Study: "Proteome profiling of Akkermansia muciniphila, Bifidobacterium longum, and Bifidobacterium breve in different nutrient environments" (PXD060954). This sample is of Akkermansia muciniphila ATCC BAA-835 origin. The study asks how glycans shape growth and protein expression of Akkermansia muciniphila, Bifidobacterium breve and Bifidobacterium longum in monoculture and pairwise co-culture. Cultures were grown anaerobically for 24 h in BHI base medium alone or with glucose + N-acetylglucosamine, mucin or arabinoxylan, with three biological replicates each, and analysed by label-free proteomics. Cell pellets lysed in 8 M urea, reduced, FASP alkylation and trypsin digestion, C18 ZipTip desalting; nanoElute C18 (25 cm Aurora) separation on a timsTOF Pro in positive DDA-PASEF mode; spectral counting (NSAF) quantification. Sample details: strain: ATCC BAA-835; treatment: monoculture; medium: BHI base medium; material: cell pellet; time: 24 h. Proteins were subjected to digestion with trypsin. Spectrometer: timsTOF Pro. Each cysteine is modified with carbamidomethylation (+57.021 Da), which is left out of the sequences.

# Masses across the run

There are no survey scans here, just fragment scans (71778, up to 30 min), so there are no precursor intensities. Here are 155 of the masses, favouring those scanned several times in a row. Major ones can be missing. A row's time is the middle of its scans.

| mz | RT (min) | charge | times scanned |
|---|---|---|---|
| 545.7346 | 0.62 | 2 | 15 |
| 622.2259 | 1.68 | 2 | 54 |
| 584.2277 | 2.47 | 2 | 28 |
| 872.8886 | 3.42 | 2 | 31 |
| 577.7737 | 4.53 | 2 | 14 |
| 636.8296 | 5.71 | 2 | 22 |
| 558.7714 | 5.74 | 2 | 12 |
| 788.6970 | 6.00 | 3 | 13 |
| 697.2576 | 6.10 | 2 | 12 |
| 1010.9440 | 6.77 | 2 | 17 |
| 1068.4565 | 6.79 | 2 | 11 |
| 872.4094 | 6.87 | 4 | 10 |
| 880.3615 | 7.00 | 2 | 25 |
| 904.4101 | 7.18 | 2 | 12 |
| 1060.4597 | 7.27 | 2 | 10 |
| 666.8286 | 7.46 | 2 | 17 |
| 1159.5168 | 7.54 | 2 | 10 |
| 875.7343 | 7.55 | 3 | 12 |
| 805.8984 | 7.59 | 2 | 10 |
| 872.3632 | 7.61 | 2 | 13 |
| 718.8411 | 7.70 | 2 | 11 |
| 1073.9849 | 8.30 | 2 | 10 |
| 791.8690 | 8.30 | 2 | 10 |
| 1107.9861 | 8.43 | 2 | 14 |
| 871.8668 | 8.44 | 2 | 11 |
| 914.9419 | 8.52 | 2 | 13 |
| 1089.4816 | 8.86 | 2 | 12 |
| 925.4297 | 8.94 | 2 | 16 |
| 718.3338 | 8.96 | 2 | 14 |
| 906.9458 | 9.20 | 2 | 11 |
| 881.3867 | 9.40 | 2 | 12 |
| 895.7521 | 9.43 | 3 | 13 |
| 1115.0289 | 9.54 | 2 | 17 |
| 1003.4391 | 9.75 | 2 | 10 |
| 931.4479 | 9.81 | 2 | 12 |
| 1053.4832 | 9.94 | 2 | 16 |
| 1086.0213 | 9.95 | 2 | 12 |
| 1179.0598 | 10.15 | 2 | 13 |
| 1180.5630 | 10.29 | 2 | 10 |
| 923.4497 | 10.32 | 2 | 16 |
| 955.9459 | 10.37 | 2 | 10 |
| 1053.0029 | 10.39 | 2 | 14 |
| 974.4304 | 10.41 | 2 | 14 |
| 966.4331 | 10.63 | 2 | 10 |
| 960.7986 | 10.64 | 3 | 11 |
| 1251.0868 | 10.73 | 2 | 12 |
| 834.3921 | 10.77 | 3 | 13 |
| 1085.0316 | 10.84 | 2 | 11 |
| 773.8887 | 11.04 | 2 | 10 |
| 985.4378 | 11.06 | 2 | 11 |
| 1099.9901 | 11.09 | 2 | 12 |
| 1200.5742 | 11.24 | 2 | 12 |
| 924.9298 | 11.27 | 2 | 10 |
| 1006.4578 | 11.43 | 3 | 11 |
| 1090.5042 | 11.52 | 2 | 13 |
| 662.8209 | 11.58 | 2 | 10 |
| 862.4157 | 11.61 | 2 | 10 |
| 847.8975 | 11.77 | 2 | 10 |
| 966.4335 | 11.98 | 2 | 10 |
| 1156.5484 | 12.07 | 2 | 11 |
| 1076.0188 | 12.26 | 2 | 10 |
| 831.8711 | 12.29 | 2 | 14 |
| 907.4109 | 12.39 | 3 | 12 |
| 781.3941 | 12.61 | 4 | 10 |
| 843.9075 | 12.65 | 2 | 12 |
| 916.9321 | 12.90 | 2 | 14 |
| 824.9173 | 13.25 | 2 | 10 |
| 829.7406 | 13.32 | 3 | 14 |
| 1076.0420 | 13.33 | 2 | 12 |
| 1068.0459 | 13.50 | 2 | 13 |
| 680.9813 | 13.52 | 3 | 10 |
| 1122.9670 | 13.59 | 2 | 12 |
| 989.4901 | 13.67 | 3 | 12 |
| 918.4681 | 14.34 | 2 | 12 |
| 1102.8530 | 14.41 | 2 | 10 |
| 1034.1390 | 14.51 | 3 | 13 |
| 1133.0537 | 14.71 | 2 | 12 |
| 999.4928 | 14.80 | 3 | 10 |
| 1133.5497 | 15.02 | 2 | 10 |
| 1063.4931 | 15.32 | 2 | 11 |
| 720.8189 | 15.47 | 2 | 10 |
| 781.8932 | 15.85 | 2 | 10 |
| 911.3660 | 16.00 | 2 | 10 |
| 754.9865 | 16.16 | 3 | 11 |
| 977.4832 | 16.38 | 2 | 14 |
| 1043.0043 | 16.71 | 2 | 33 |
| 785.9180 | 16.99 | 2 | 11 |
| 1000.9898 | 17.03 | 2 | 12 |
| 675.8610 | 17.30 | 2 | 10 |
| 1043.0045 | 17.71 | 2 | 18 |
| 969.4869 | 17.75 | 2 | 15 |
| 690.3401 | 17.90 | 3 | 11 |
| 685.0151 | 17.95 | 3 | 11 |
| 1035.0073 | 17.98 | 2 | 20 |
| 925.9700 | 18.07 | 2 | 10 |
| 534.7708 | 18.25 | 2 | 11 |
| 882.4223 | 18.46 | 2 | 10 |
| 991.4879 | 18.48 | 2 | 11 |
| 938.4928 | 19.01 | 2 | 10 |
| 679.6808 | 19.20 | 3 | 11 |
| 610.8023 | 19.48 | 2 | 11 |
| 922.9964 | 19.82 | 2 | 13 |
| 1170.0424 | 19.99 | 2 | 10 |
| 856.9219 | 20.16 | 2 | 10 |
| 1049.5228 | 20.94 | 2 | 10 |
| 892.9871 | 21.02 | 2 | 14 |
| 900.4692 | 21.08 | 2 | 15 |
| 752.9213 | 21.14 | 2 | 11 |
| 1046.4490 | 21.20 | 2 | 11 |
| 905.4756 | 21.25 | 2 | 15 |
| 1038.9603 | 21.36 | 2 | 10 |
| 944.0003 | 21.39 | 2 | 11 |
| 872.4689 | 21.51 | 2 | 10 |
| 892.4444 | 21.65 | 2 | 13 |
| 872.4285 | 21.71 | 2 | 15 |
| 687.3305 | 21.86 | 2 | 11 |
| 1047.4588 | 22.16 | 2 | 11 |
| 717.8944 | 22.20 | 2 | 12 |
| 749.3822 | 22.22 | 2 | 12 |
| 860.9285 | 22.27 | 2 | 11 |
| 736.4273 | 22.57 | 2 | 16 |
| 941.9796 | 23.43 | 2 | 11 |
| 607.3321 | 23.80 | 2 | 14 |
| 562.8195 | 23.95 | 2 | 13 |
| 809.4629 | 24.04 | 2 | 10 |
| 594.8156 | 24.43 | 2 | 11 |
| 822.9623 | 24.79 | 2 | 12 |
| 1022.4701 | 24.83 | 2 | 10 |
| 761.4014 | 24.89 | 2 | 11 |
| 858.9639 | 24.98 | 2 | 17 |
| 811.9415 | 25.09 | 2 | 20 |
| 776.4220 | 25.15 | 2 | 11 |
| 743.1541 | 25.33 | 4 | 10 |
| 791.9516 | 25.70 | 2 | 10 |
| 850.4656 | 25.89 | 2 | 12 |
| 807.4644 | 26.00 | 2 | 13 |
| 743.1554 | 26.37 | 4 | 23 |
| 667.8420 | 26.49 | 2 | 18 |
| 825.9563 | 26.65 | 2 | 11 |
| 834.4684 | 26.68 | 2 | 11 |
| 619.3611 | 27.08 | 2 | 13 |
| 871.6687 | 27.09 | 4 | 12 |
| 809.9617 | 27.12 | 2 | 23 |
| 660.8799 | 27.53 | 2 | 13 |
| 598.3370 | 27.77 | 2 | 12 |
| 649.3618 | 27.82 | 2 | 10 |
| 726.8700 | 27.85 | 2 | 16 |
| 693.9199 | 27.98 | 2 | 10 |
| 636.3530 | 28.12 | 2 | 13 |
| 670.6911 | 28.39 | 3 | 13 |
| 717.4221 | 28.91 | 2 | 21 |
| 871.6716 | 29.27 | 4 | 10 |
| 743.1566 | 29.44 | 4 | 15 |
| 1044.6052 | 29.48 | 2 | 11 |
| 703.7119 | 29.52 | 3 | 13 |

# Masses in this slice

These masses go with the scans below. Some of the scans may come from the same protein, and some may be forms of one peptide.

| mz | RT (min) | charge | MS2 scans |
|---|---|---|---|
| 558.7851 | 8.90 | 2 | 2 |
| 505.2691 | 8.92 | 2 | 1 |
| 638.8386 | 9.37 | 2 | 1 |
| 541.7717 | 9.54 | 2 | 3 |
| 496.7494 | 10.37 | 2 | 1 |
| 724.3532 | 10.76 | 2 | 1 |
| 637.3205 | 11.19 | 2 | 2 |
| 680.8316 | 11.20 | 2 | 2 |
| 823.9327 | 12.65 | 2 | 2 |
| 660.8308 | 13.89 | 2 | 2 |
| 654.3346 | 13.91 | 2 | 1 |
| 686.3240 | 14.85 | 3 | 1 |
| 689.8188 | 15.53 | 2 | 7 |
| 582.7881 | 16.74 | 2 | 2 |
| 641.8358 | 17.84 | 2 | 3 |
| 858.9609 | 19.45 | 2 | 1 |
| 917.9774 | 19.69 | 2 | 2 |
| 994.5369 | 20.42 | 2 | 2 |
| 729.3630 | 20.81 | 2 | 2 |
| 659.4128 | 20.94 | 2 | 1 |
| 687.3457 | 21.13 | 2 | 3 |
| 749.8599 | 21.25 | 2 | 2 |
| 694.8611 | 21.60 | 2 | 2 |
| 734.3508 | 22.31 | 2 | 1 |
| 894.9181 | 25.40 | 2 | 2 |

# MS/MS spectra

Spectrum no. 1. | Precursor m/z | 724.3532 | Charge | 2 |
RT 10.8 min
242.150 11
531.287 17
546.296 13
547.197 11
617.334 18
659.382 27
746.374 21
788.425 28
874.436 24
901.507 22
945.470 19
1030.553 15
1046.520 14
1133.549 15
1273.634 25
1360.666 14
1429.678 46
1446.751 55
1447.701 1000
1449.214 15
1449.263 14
Peak labels:
531.287	y4+
659.382	y5+
788.425	y6+
901.507	y7+
1030.553	y8+
1273.634	y10+
1360.666	y11+
547.197	b5+
1447.701	precursor+
Top candidate: SSNEELEKELNR
Reliability: 0.90
Probable second peptide in the scan: GIAASTAQEAAQTAR, 2+, precursor 723.37. Ions: b3+ 242.150, y5+ 546.296, y6+ 617.334, y7+ 746.374, y8+ 874.436, y9+ 945.470, y10+ 1046.520, y11+ 1133.549

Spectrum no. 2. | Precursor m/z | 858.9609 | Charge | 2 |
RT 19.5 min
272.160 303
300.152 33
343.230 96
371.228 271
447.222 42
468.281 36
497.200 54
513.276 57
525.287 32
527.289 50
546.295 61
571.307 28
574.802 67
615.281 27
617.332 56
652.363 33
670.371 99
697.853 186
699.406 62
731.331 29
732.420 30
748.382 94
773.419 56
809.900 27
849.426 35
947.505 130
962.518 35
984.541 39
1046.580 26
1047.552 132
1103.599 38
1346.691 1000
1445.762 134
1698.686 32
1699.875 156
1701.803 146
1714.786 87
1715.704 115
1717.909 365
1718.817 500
Peak labels:
1047.552	y9+
574.802	y10++
1346.691	y12+
1445.762	y13+
272.160	b3+
371.228	b4+
468.281	b5+
670.371	b7+
652.363	b7-H2O+
Top candidate: SALVPTTPTAFQNELK
Reliability: 0.85

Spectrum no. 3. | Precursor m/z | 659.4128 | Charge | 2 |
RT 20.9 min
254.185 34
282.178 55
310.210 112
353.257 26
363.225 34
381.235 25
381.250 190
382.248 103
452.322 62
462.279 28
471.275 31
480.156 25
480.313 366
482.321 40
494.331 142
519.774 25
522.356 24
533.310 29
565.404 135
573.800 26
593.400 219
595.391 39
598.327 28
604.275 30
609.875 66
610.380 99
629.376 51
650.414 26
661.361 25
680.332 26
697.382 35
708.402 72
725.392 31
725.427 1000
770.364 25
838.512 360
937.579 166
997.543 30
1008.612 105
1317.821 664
Peak labels:
725.427	y7+
363.225	y7++
838.512	y8+
937.579	y9+
1008.612	y10+
609.875	y12++
310.210	b3+
381.250	b4+
480.313	b5+
593.400	b6+
708.402	y7-NH3+
452.322	a5+
565.404	a6+
650.414	precursor-H2O++
1317.821	precursor+
282.178	internal PLA
494.331	internal PLAVI
610.380	y12++ 13C
Top candidate: VPLAVIPPATLAR
Reliability: 0.90

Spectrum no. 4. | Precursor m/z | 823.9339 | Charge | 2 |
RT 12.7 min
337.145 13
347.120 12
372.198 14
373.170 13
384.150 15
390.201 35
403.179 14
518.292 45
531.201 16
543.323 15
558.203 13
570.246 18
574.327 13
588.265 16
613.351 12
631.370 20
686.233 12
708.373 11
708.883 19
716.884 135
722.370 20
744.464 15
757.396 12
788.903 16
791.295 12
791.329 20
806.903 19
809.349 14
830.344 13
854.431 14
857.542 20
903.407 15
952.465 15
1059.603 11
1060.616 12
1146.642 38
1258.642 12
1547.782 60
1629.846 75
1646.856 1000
Peak labels:
518.292	y4+
631.370	y5+
744.464	y6+
857.542	y7+
1059.603	y9+
1146.642	y10+
716.884	y13++
1547.782	y14+
373.170	b4+
588.265	b6+
903.407	b9+
708.373	y13-NH3++
570.246	b6-H2O+
1646.856	precursor+
403.179	internal SSDI
1060.616	y9+ 13C
Top candidate: VDASQSSDILLENKK
Reliability: 0.99

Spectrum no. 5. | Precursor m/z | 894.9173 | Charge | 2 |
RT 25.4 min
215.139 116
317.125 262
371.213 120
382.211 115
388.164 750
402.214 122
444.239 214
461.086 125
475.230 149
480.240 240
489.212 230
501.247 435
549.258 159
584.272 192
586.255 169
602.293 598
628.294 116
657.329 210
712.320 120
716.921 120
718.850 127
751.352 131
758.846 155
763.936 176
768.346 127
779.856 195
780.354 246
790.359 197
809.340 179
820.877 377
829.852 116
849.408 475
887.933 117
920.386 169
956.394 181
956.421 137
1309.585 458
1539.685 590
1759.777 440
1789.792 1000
Peak labels:
480.240	y4+
317.125	b3+
388.164	b4+
501.247	b5+
602.293	b6+
790.359	b8+
1309.585	b12+
1539.685	b14-H2O+
Top candidate: AMNAITGMQDYLFTVN
Reliability: 0.90

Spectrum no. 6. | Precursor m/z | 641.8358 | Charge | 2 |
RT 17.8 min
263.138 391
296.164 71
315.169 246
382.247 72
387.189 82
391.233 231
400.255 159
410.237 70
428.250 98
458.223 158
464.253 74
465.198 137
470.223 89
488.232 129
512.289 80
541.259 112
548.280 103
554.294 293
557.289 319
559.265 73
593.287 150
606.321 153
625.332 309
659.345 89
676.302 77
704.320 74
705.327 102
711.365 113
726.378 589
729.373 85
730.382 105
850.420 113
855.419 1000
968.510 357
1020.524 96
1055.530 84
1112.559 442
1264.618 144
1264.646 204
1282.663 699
Peak labels:
263.138	y2+
391.233	y3+
554.294	y4+
625.332	y5+
726.378	y6+
855.419	y7+
968.510	y8+
1055.530	y9+
1112.559	y10+
606.321	y11++
315.169	b4+
428.250	b5+
557.289	b6+
729.373	b8+
1020.524	b10+
410.237	b5-H2O+
711.365	b8-H2O+
400.255	a5+
1282.663	precursor+
387.189	internal GSLE
465.198	internal ETAY
Top candidate: AVGSLETAYKPF
Reliability: 0.99

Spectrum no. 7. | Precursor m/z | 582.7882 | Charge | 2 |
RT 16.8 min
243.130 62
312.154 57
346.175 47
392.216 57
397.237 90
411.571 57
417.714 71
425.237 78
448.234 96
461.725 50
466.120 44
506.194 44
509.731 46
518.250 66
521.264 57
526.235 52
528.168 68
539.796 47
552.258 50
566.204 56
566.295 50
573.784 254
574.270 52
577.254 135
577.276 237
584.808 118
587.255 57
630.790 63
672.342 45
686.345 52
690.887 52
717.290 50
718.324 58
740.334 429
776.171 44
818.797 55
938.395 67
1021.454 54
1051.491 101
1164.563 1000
Peak labels: no assignments
Top candidate: none found

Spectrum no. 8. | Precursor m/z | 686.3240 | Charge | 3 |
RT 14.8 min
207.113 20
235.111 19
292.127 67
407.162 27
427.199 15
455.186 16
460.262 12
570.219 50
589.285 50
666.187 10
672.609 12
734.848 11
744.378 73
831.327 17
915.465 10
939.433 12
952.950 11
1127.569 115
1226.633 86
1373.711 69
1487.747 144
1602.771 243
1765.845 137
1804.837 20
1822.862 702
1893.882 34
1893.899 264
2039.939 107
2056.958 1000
Peak labels:
589.285	y5+
1127.569	y10+
1226.633	y11+
1373.711	y12+
1487.747	y13+
744.378	y13++
1602.771	y14+
1765.845	y15+
1822.862	y16+
1893.899	y17+
235.111	b2+
292.127	b3+
455.186	b4+
570.219	b5+
831.327	b7+
734.848	b13++
1804.837	y16-H2O+
207.113	a2+
427.199	a4+
2056.958	precursor+
Top candidate: YAGYDNFVGRPLDGYHGR
Reliability: 0.99

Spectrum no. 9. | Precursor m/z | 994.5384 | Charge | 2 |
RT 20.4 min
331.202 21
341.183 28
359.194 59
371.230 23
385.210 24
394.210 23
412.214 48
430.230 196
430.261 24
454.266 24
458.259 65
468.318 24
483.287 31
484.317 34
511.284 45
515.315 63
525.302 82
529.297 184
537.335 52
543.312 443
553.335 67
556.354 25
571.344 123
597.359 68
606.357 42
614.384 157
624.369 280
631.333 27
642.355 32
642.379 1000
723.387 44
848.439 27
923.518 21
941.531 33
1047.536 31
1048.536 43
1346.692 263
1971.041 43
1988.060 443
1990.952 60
Compared with scan 2, this peptide measures about 271.15 Da heavier. Shared peaks include scan 2's y9+ and y12+. Shifted by that mass: that scan's b3+ to 543.312 (b6+ here), b4+ to 642.379 (b7+ here), b7+ to 941.531 (b10+ here).
Peak labels:
631.333	y5+
1047.536	y9+
1346.692	y12+
723.387	y13++
359.194	b4+
430.230	b5+
543.312	b6+
642.379	b7+
941.531	b10+
371.230	y3-H2O+
341.183	b4-H2O+
412.214	b5-H2O+
525.302	b6-H2O+
624.369	b7-H2O+
923.518	b10-H2O+
515.315	a6+
614.384	a7+
1988.060	precursor+
Top candidate: LASSALVPTTPTAFQNELK
Reliability: 0.90

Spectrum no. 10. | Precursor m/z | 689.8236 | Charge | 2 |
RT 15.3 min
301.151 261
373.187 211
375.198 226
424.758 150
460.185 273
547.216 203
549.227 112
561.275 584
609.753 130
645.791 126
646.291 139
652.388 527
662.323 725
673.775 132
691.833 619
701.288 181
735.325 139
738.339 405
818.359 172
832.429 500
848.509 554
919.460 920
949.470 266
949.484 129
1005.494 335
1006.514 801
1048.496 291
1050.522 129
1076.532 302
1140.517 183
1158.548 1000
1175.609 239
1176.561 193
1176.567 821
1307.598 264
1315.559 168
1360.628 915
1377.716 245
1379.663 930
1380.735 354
Peak labels:
375.198	y3+
561.275	y4+
662.323	y5+
832.429	y7+
919.460	y8+
1048.496	y9+
1176.567	y10+
1307.598	y11+
460.185	b4+
547.216	b5+
1158.548	y10-H2O+
645.791	y11-NH3++
646.291	y11-NH3++ 13C
Top candidate: AMQESGLTWAER
Reliability: 0.99
Probable second peptide in the scan: AFEEHSPSGFEPVAVAVHR, 3+, precursor 689.34. Ions: y6+ 652.388, b6+ 701.288, y8+ 848.509, b12+ 1315.559

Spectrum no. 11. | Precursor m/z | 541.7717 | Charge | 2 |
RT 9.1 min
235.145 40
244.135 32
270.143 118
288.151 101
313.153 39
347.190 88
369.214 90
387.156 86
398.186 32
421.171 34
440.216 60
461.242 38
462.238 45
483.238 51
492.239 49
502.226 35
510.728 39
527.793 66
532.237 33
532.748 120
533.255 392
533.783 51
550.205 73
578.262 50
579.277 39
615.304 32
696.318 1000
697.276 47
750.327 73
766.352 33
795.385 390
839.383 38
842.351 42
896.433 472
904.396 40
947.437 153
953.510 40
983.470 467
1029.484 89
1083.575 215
Peak labels:
347.190	y3+
533.255	y5+
696.318	y6+
795.385	y7+
896.433	y8+
983.470	y9+
492.239	y9++
288.151	b3+
483.238	y9-H2O++
270.143	b3-H2O+
369.214	b4-H2O+
421.171	internal YGEA
Top candidate: VSTVYGEAEK
Reliability: 0.99

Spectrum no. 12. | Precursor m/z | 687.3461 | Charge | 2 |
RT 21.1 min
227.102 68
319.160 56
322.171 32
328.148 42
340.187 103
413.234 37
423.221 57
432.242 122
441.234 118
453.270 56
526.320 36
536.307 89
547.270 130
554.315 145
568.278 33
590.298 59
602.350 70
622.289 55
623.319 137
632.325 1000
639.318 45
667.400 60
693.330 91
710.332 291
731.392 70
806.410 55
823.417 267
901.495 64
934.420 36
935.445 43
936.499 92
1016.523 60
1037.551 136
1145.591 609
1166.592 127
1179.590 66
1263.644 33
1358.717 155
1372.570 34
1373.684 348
Peak labels:
622.289	y5+
693.330	y6+
806.410	y7+
935.445	y8+
1145.591	y10+
568.278	b5+
1373.684	precursor+
Top candidate: PMPLEIAFQGDR
Reliability: 0.90

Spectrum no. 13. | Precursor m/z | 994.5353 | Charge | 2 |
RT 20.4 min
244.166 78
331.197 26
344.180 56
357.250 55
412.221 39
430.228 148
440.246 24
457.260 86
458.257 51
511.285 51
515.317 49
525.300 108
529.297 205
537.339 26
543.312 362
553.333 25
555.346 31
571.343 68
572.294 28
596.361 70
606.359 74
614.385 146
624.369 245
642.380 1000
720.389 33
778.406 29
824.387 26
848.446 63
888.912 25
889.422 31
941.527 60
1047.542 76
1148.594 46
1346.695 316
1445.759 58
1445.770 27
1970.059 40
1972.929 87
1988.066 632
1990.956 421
The same precursor as scan 9 and at about the same time. The peaks in common include that scan's b5+, b6+, b7+, b10+, y9+ and y12+.
Peak labels:
778.406	y6+
1047.542	y9+
1148.594	y10+
1346.695	y12+
1445.759	y13+
430.228	b5+
543.312	b6+
642.380	b7+
941.527	b10+
412.221	b5-H2O+
525.300	b6-H2O+
624.369	b7-H2O+
244.166	a3+
515.317	a6+
614.385	a7+
1988.066	precursor+
Top candidate: LASSALVPTTPTAFQNELK
Reliability: 0.90

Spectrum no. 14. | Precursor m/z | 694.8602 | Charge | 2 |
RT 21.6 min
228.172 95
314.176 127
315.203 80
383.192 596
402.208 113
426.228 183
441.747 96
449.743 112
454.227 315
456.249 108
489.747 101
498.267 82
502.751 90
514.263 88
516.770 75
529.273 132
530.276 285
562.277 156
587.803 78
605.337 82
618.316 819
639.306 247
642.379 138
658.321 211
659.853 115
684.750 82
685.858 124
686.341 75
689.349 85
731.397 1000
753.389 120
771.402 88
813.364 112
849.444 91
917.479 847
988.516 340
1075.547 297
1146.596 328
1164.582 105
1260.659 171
Peak labels:
618.316	y5+
731.397	y6+
917.479	y7+
988.516	y8+
1075.547	y9+
1146.596	y10+
314.176	b3+
658.321	b6+
771.402	b7+
514.263	y4-NH3+
529.273	y9-H2O++
383.192	b4-H2O+
454.227	b5-H2O+
753.389	b7-H2O+
685.858	precursor-H2O++
686.341	precursor-NH3++
Top candidate: ELASAWLSNLER
Reliability: 0.99

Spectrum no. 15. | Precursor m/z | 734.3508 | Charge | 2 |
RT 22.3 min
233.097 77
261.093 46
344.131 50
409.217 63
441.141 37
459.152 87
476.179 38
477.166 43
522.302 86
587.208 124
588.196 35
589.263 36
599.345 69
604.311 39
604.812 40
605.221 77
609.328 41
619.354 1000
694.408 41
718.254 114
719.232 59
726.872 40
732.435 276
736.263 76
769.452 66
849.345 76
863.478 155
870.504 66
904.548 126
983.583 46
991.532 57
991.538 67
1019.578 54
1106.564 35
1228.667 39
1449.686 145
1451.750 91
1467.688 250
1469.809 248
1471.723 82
Peak labels:
409.217	y3+
522.302	y4+
619.354	y5+
732.435	y6+
863.478	y7+
991.538	y8+
1106.564	y9+
604.311	y10++
261.093	b2+
477.166	b4+
605.221	b5+
736.263	b6+
849.345	b7+
344.131	b3-H2O+
459.152	b4-H2O+
587.208	b5-H2O+
588.196	b5-NH3+
718.254	b6-H2O+
719.232	b6-NH3+
233.097	a2+
1467.688	precursor+
476.179	internal MTDQ
604.812	y10++ 13C
Top candidate: EMTDQMLPLFSR
Reliability: 0.99

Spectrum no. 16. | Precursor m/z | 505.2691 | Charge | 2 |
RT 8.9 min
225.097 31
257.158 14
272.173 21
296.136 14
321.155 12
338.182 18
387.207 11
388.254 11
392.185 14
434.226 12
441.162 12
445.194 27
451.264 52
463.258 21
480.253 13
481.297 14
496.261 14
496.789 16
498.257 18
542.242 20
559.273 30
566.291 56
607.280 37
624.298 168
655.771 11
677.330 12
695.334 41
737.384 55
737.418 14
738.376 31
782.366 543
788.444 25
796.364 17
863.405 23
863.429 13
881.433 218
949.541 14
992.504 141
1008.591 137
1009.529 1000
Peak labels:
338.182	y2+
451.264	y3+
566.291	y4+
695.334	y5+
782.366	y6+
881.433	y7+
559.273	b5+
321.155	y2-NH3+
863.429	y7-H2O+
542.242	b5-NH3+
496.261	precursor-H2O++
1009.529	precursor+
445.194	internal SEDL
Top candidate: KVSEDLYR
Reliability: 0.99

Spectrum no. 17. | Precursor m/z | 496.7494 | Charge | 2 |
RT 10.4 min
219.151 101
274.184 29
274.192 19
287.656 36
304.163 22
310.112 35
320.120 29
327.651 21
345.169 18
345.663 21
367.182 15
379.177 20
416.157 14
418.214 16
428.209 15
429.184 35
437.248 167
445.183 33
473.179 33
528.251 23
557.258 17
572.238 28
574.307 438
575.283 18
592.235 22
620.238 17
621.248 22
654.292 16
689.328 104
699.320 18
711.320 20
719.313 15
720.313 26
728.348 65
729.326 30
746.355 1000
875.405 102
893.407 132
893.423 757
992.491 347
Peak labels:
274.184	y2+
437.248	y3+
574.307	y4+
287.656	y4++
689.328	y5+
345.169	y5++
746.355	y6+
893.423	y7+
304.163	b3+
719.313	b6+
728.348	y6-H2O+
729.326	y6-NH3+
875.405	y7-H2O+
219.151	a2+
992.491	precursor+
310.112	internal GDH
320.120	internal FGD
416.157	internal DHY
Top candidate: VFGDHYVR
Reliability: 0.99

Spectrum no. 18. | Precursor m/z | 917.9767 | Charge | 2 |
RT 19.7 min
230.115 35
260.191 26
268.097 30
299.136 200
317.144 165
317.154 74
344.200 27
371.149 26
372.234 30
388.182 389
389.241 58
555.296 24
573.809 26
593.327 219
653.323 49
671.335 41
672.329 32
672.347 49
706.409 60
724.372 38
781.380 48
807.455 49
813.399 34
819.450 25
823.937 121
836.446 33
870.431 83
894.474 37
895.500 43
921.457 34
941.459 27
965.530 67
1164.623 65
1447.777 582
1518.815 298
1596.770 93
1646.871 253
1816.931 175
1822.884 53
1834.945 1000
Peak labels:
389.241	y3+
593.327	y5+
706.409	y6+
807.455	y7+
965.530	y9+
1164.623	y11+
1447.777	y14+
1518.815	y15+
1646.871	y16+
823.937	y16++
317.144	b3+
388.182	b4+
671.335	b7+
870.431	b9+
941.459	b10+
573.809	y11-H2O++
299.136	b3-H2O+
653.323	b7-H2O+
781.380	b8-H2O+
1834.945	precursor+
230.115	internal TQ
Top candidate: STQAPSVQAASTLGFELK
Reliability: 0.99

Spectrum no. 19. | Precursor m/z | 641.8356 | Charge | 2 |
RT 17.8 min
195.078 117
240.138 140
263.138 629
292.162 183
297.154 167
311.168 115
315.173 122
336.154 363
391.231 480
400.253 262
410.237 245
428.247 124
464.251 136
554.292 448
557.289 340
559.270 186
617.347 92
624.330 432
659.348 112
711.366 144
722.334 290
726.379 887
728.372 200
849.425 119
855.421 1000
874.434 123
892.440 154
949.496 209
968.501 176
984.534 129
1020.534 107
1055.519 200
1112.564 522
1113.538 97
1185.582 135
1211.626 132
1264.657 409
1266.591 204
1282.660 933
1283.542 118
Same precursor as scan 6 and at about the same time. Recurring here: that scan's y2+, y3+, y4+, y6+, y7+, y8+, y9+ and y10+.
Peak labels:
263.138	y2+
391.231	y3+
554.292	y4+
726.379	y6+
855.421	y7+
968.501	y8+
1055.519	y9+
1112.564	y10+
1211.626	y11+
428.247	b5+
557.289	b6+
892.440	b9+
1020.534	b10+
297.154	b4-H2O+
410.237	b5-H2O+
711.366	b8-H2O+
874.434	b9-H2O+
400.253	a5+
1282.660	precursor+
292.162	internal YK
336.154	internal TAY
464.251	internal TAYK
Top candidate: AVGSLETAYKPF
Reliability: 0.99

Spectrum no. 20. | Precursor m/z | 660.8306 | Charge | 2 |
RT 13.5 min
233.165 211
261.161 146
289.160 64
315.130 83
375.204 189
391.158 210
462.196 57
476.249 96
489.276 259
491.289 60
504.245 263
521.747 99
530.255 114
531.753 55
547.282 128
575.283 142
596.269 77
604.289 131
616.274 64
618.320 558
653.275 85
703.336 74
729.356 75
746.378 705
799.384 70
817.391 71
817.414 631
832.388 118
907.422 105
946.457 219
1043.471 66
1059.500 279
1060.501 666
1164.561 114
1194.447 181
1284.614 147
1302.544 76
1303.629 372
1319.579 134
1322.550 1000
Peak labels:
289.160	y2+
489.276	y4+
618.320	y5+
746.378	y6+
817.414	y7+
946.457	y8+
1060.501	y9+
604.289	y10++
261.161	b2+
375.204	b3+
504.245	b4+
575.283	b5+
703.336	b6+
832.388	b7+
729.356	y6-NH3+
1043.471	y9-NH3+
521.747	y9-H2O++
233.165	a2+
476.249	a4+
315.130	internal NEA
391.158	internal FNE
462.196	internal FNEA
Top candidate: LFNEAQESLNR
Reliability: 0.99

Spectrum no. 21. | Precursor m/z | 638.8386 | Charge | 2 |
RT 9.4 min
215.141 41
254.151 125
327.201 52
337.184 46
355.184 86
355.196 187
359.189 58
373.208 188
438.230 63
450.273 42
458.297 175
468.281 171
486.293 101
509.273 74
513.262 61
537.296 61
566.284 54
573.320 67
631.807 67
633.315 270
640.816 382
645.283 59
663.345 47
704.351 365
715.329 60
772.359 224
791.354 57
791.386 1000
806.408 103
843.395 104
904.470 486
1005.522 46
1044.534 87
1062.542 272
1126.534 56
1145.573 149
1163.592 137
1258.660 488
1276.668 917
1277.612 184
Peak labels:
633.315	y5+
704.351	y6+
791.386	y7+
904.470	y8+
1005.522	y9+
1062.542	y10+
1163.592	y11+
215.141	b2+
373.208	b4+
486.293	b5+
573.320	b6+
1044.534	y10-H2O+
1145.573	y11-H2O+
254.151	b3-H2O+
355.196	b4-H2O+
468.281	b5-H2O+
458.297	a5+
1276.668	precursor+
359.189	internal GTIS
Top candidate: LTGTISATQQEK
Reliability: 0.99

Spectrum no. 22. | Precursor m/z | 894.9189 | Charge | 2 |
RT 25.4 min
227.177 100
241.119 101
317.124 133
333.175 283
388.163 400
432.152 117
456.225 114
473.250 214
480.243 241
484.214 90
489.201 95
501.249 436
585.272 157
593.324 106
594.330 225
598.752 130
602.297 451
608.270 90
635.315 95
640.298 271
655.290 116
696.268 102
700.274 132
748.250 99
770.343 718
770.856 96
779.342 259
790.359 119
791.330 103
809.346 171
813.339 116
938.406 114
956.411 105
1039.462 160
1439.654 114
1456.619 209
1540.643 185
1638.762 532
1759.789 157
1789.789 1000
The same precursor as scan 5 and at about the same time. The peaks in common include that scan's b3+, b4+, b5+, b6+, b8+ and y4+.
Peak labels:
333.175	y3+
480.243	y4+
593.324	y5+
317.124	b3+
388.163	b4+
501.249	b5+
602.297	b6+
790.359	b8+
484.214	b5-NH3+
585.272	b6-NH3+
1439.654	b13-NH3+
1638.762	b15-H2O+
473.250	a5+
432.152	internal GMQD
Top candidate: AMNAITGMQDYLFTVN
Reliability: 0.99

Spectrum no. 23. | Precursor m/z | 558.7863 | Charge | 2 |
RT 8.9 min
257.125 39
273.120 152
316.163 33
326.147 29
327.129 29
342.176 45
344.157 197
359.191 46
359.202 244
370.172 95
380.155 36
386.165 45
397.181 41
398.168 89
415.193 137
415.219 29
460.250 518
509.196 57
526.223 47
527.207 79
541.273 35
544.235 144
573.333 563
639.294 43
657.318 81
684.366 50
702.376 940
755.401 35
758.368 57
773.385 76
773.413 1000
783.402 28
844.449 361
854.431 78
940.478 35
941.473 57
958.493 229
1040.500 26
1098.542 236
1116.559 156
Peak labels:
359.202	y3+
460.250	y4+
573.333	y5+
702.376	y6+
773.413	y7+
844.449	y8+
958.493	y9+
273.120	b3+
344.157	b4+
415.193	b5+
544.235	b6+
657.318	b7+
758.368	b8+
342.176	y3-NH3+
684.366	y6-H2O+
755.401	y7-H2O+
940.478	y9-H2O+
941.473	y9-NH3+
326.147	b4-H2O+
327.129	b4-NH3+
397.181	b5-H2O+
398.168	b5-NH3+
526.223	b6-H2O+
527.207	b6-NH3+
316.163	a4+
1116.559	precursor+
257.125	internal ANA
386.165	internal NAAE
415.219	internal AEIT
Top candidate: SANAAEITPSR
Reliability: 0.99

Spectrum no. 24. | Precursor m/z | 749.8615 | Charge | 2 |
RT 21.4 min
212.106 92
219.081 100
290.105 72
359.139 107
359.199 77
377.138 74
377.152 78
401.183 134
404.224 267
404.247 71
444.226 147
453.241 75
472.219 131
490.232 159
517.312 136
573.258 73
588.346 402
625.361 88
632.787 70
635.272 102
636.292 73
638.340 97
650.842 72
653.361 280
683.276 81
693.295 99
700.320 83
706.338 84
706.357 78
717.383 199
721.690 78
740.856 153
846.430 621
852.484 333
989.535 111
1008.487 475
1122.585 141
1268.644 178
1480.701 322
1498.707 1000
Peak labels:
404.224	y4+
517.312	y5+
588.346	y6+
717.383	y7+
359.199	y7++
846.430	y8+
1122.585	y10+
706.357	y13++
219.081	b2+
377.152	b4+
490.232	b5+
359.139	b4-H2O+
472.219	b5-H2O+
740.856	precursor-H2O++
Top candidate: SMASLYEEALSAAR
Reliability: 0.99

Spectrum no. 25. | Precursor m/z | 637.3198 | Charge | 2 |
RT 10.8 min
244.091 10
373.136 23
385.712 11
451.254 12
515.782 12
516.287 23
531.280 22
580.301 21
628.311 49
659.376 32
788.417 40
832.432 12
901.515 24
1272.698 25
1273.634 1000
Against scan 1, the neutral mass is about 174.07 Da lighter. Shared peaks include that scan's y4+, y5+, y6+ and y7+. Shifted by that mass: scan 1's b5+ to 373.136 (b3+ here).
Peak labels:
531.280	y4+
659.376	y5+
788.417	y6+
901.515	y7+
451.254	y7++
515.782	y8++
580.301	y9++
244.091	b2+
373.136	b3+
385.712	y6-H2O++
628.311	precursor-H2O++
1273.634	precursor+
Top candidate: NEELEKELNR
Reliability: 0.99

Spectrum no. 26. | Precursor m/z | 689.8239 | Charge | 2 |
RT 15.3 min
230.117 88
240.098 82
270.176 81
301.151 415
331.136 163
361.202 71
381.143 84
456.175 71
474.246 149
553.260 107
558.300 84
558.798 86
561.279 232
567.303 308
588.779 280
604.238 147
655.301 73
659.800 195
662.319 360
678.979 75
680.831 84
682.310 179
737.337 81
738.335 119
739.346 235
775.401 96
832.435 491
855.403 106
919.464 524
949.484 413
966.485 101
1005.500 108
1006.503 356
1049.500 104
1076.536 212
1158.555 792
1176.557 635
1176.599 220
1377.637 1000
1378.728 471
Same precursor as scan 10 and at about the same time. The peaks in common include that scan's y4+, y5+, y7+, y8+ and y10+.
Peak labels:
561.279	y4+
662.319	y5+
775.401	y6+
832.435	y7+
919.464	y8+
1176.557	y10+
588.779	y10++
604.238	b6+
1158.555	y10-H2O+
680.831	precursor-H2O++
Top candidate: AMQESGLTWAER
Reliability: 0.99

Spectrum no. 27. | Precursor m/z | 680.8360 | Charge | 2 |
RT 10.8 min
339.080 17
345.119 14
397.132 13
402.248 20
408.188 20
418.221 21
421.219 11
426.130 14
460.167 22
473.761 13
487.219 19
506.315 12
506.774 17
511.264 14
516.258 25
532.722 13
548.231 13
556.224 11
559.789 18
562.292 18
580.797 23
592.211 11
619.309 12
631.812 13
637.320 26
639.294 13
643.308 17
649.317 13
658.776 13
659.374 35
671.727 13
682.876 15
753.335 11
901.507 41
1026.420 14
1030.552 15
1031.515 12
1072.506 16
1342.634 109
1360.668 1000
Relative to scan 25, the neutral mass is about 87.03 Da heavier. Recurring here: that scan's y5+ and y7+. Moved by the same mass: that scan's b3+ to 460.167 (b4+ here).
Peak labels:
402.248	y3+
659.374	y5+
901.507	y7+
1030.552	y8+
637.320	y10++
460.167	b4+
1072.506	b9+
506.774	y8-H2O++
556.224	b5-NH3+
1360.668	precursor+
Top candidate: SNEELEKELNR
Reliability: 0.90

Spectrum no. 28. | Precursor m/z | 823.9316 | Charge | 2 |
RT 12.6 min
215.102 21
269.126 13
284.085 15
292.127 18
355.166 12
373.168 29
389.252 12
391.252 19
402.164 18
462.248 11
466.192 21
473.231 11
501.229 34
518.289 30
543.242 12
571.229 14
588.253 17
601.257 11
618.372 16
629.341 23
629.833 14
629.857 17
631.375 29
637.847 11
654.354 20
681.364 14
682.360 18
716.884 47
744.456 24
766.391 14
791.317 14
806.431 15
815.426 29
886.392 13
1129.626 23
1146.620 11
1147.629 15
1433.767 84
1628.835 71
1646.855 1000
The same precursor as scan 4 and at about the same time. Recurring here: that scan's b4+, b6+, y4+, y5+, y6+, y10+ and y13++.
Peak labels:
389.252	y3+
518.289	y4+
631.375	y5+
744.456	y6+
1146.620	y10+
637.847	y11++
681.364	y12++
716.884	y13++
215.102	b2+
373.168	b4+
501.229	b5+
588.253	b6+
1129.626	y10-NH3+
629.341	y11-NH3++
355.166	b4-H2O+
571.229	b6-NH3+
473.231	a5+
815.426	precursor-NH3++
1646.855	precursor+
1147.629	y10+ 13C
Top candidate: VDASQSSDILLENKK
Reliability: 0.99

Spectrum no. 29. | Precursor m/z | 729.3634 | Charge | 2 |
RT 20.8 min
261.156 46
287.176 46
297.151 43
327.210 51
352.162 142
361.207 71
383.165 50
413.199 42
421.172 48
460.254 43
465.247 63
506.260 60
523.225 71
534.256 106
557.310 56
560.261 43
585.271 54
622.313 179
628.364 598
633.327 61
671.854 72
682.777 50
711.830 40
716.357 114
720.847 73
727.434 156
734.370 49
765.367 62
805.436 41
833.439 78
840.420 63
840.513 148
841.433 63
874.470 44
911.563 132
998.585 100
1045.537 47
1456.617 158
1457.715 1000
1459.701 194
Peak labels:
261.156	y2+
765.367	y6+
622.313	y10++
671.854	y11++
352.162	b3+
465.247	b4+
840.420	b7+
720.847	precursor-NH3++
1457.715	precursor+
Top candidate: DVHILDFGNWNK
Reliability: 0.99

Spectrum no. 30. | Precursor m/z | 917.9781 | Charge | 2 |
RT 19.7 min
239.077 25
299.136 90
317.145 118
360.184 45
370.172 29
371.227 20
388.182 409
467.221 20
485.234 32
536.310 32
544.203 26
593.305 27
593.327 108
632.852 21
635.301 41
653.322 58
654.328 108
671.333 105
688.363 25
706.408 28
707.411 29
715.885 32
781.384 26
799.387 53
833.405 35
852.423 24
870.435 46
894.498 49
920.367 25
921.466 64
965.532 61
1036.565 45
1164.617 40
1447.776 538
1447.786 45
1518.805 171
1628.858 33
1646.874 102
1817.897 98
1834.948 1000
The same precursor as scan 18 and at about the same time. Shared peaks include that scan's b9+, y5+, y6+, y9+, y11+, y14+, y15+ and y16+.
Peak labels:
536.310	y4+
593.327	y5+
706.408	y6+
894.498	y8+
965.532	y9+
1036.565	y10+
1164.617	y11+
1447.776	y14+
1518.805	y15+
1646.874	y16+
317.145	b3+
388.182	b4+
485.234	b5+
671.333	b7+
799.387	b8+
870.435	b9+
371.227	y3-H2O+
715.885	y14-NH3++
1628.858	y16-H2O+
299.136	b3-H2O+
370.172	b4-H2O+
467.221	b5-H2O+
653.322	b7-H2O+
781.384	b8-H2O+
852.423	b9-H2O+
1834.948	precursor+
Top candidate: STQAPSVQAASTLGFELK
Reliability: 0.99

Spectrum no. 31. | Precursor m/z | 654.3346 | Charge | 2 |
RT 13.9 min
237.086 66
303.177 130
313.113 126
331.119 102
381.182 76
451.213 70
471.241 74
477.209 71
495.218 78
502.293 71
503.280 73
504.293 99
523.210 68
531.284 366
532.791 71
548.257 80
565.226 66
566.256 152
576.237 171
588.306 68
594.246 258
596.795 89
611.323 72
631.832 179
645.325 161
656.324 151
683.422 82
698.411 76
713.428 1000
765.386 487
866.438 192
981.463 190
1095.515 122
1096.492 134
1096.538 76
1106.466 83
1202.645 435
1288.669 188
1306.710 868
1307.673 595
Peak labels:
531.284	y5+
765.386	y7+
866.438	y8+
981.463	y9+
1095.515	y10+
548.257	y10++
645.325	precursor-H2O++
Top candidate: VLNDTYAGDALR
Reliability: 0.90

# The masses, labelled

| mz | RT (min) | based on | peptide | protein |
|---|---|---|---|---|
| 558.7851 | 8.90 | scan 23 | SANAAEITPSR | Uncharacterized protein (B2UR41) |
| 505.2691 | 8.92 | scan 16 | KVSEDLYR | D-alanyl-D-alanine dipeptidase (B2UM03) |
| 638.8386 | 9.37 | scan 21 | LTGTISATQQEK | Serine/threonine protein kinase (B2UPE9) |
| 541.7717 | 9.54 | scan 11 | VSTVYGEAEK | Serine/threonine protein kinase (B2UPE9) |
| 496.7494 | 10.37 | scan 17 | VFGDHYVR | D-alanyl-D-alanine dipeptidase (B2UM03) |
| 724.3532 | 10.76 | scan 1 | SSNEELEKELNR | Uncharacterized protein (B2UR41) |
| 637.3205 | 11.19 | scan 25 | NEELEKELNR | Uncharacterized protein (B2UR41) |
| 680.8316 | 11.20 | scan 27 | SNEELEKELNR | Uncharacterized protein (B2UR41) |
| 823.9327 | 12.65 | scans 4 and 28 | VDASQSSDILLENKK | Serine/threonine protein kinase (B2UPE9) |
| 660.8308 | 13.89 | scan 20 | LFNEAQESLNR | Serine/threonine protein kinase (B2UPE9) |
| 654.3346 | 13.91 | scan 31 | VLNDTYAGDALR | Serine/threonine protein kinase (B2UPE9) |
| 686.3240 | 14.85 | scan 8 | YAGYDNFVGRPLDGYHGR | D-alanyl-D-alanine dipeptidase (B2UM03) |
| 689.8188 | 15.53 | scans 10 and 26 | AMQESGLTWAER | Serine/threonine protein kinase (B2UPE9) |
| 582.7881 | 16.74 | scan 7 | no label | - |
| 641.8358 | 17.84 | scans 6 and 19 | AVGSLETAYKPF | Uncharacterized protein (B2UR41) |
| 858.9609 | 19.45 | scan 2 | SALVPTTPTAFQNELK | Uncharacterized protein (B2UR41) |
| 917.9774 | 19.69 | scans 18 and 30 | STQAPSVQAASTLGFELK | Uncharacterized protein (B2UR41) |
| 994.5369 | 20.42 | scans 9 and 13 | LASSALVPTTPTAFQNELK | Uncharacterized protein (B2UR41) |
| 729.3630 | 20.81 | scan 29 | DVHILDFGNWNK | DUF2851 family protein (B2UR62) |
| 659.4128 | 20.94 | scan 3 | VPLAVIPPATLAR | DUF2851 family protein (B2UR62) |
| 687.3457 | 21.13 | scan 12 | PMPLEIAFQGDR | Uncharacterized protein (B2UR41) |
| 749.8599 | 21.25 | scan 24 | SMASLYEEALSAAR | DUF2851 family protein (B2UR62) |
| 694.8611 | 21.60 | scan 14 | ELASAWLSNLER | Serine/threonine protein kinase (B2UPE9) |
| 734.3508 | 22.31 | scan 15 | EMTDQMLPLFSR | Serine/threonine protein kinase (B2UPE9) |
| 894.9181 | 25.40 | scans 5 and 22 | AMNAITGMQDYLFTVN | Uncharacterized protein (B2UR41) |

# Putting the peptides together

- Scans 1, 2, 5, 6, 9, 12, 13, 18, 19, 22, 23, 25, 27 and 30: 10 peptides of Uncharacterized protein (Amuc_1100, B2UR41). These scans cover residues 52-74, 78-108, 138-155, 202-213 and 219-234 of its 317 residues.
- Scans 3, 24 and 29: 3 peptides of DUF2851 family protein (Amuc_1121, B2UR62). These scans cover residues 5-18, 62-73 and 141-153 of its 457 residues.
- Scans 4, 10, 11, 14, 15, 20, 21, 26, 28 and 31: 8 peptides of Serine/threonine protein kinase (Amuc_0589, B2UPE9). These scans cover residues 77-88, 245-259, 311-322, 401-411, 549-560, 686-695, 711-722 and 815-826 of its 860 residues.
- Scans 8, 16 and 17: 3 peptides of D-alanyl-D-alanine dipeptidase (Amuc_1627, B2UM03). These scans cover residues 56-73, 87-94 and 139-146 of its 246 residues.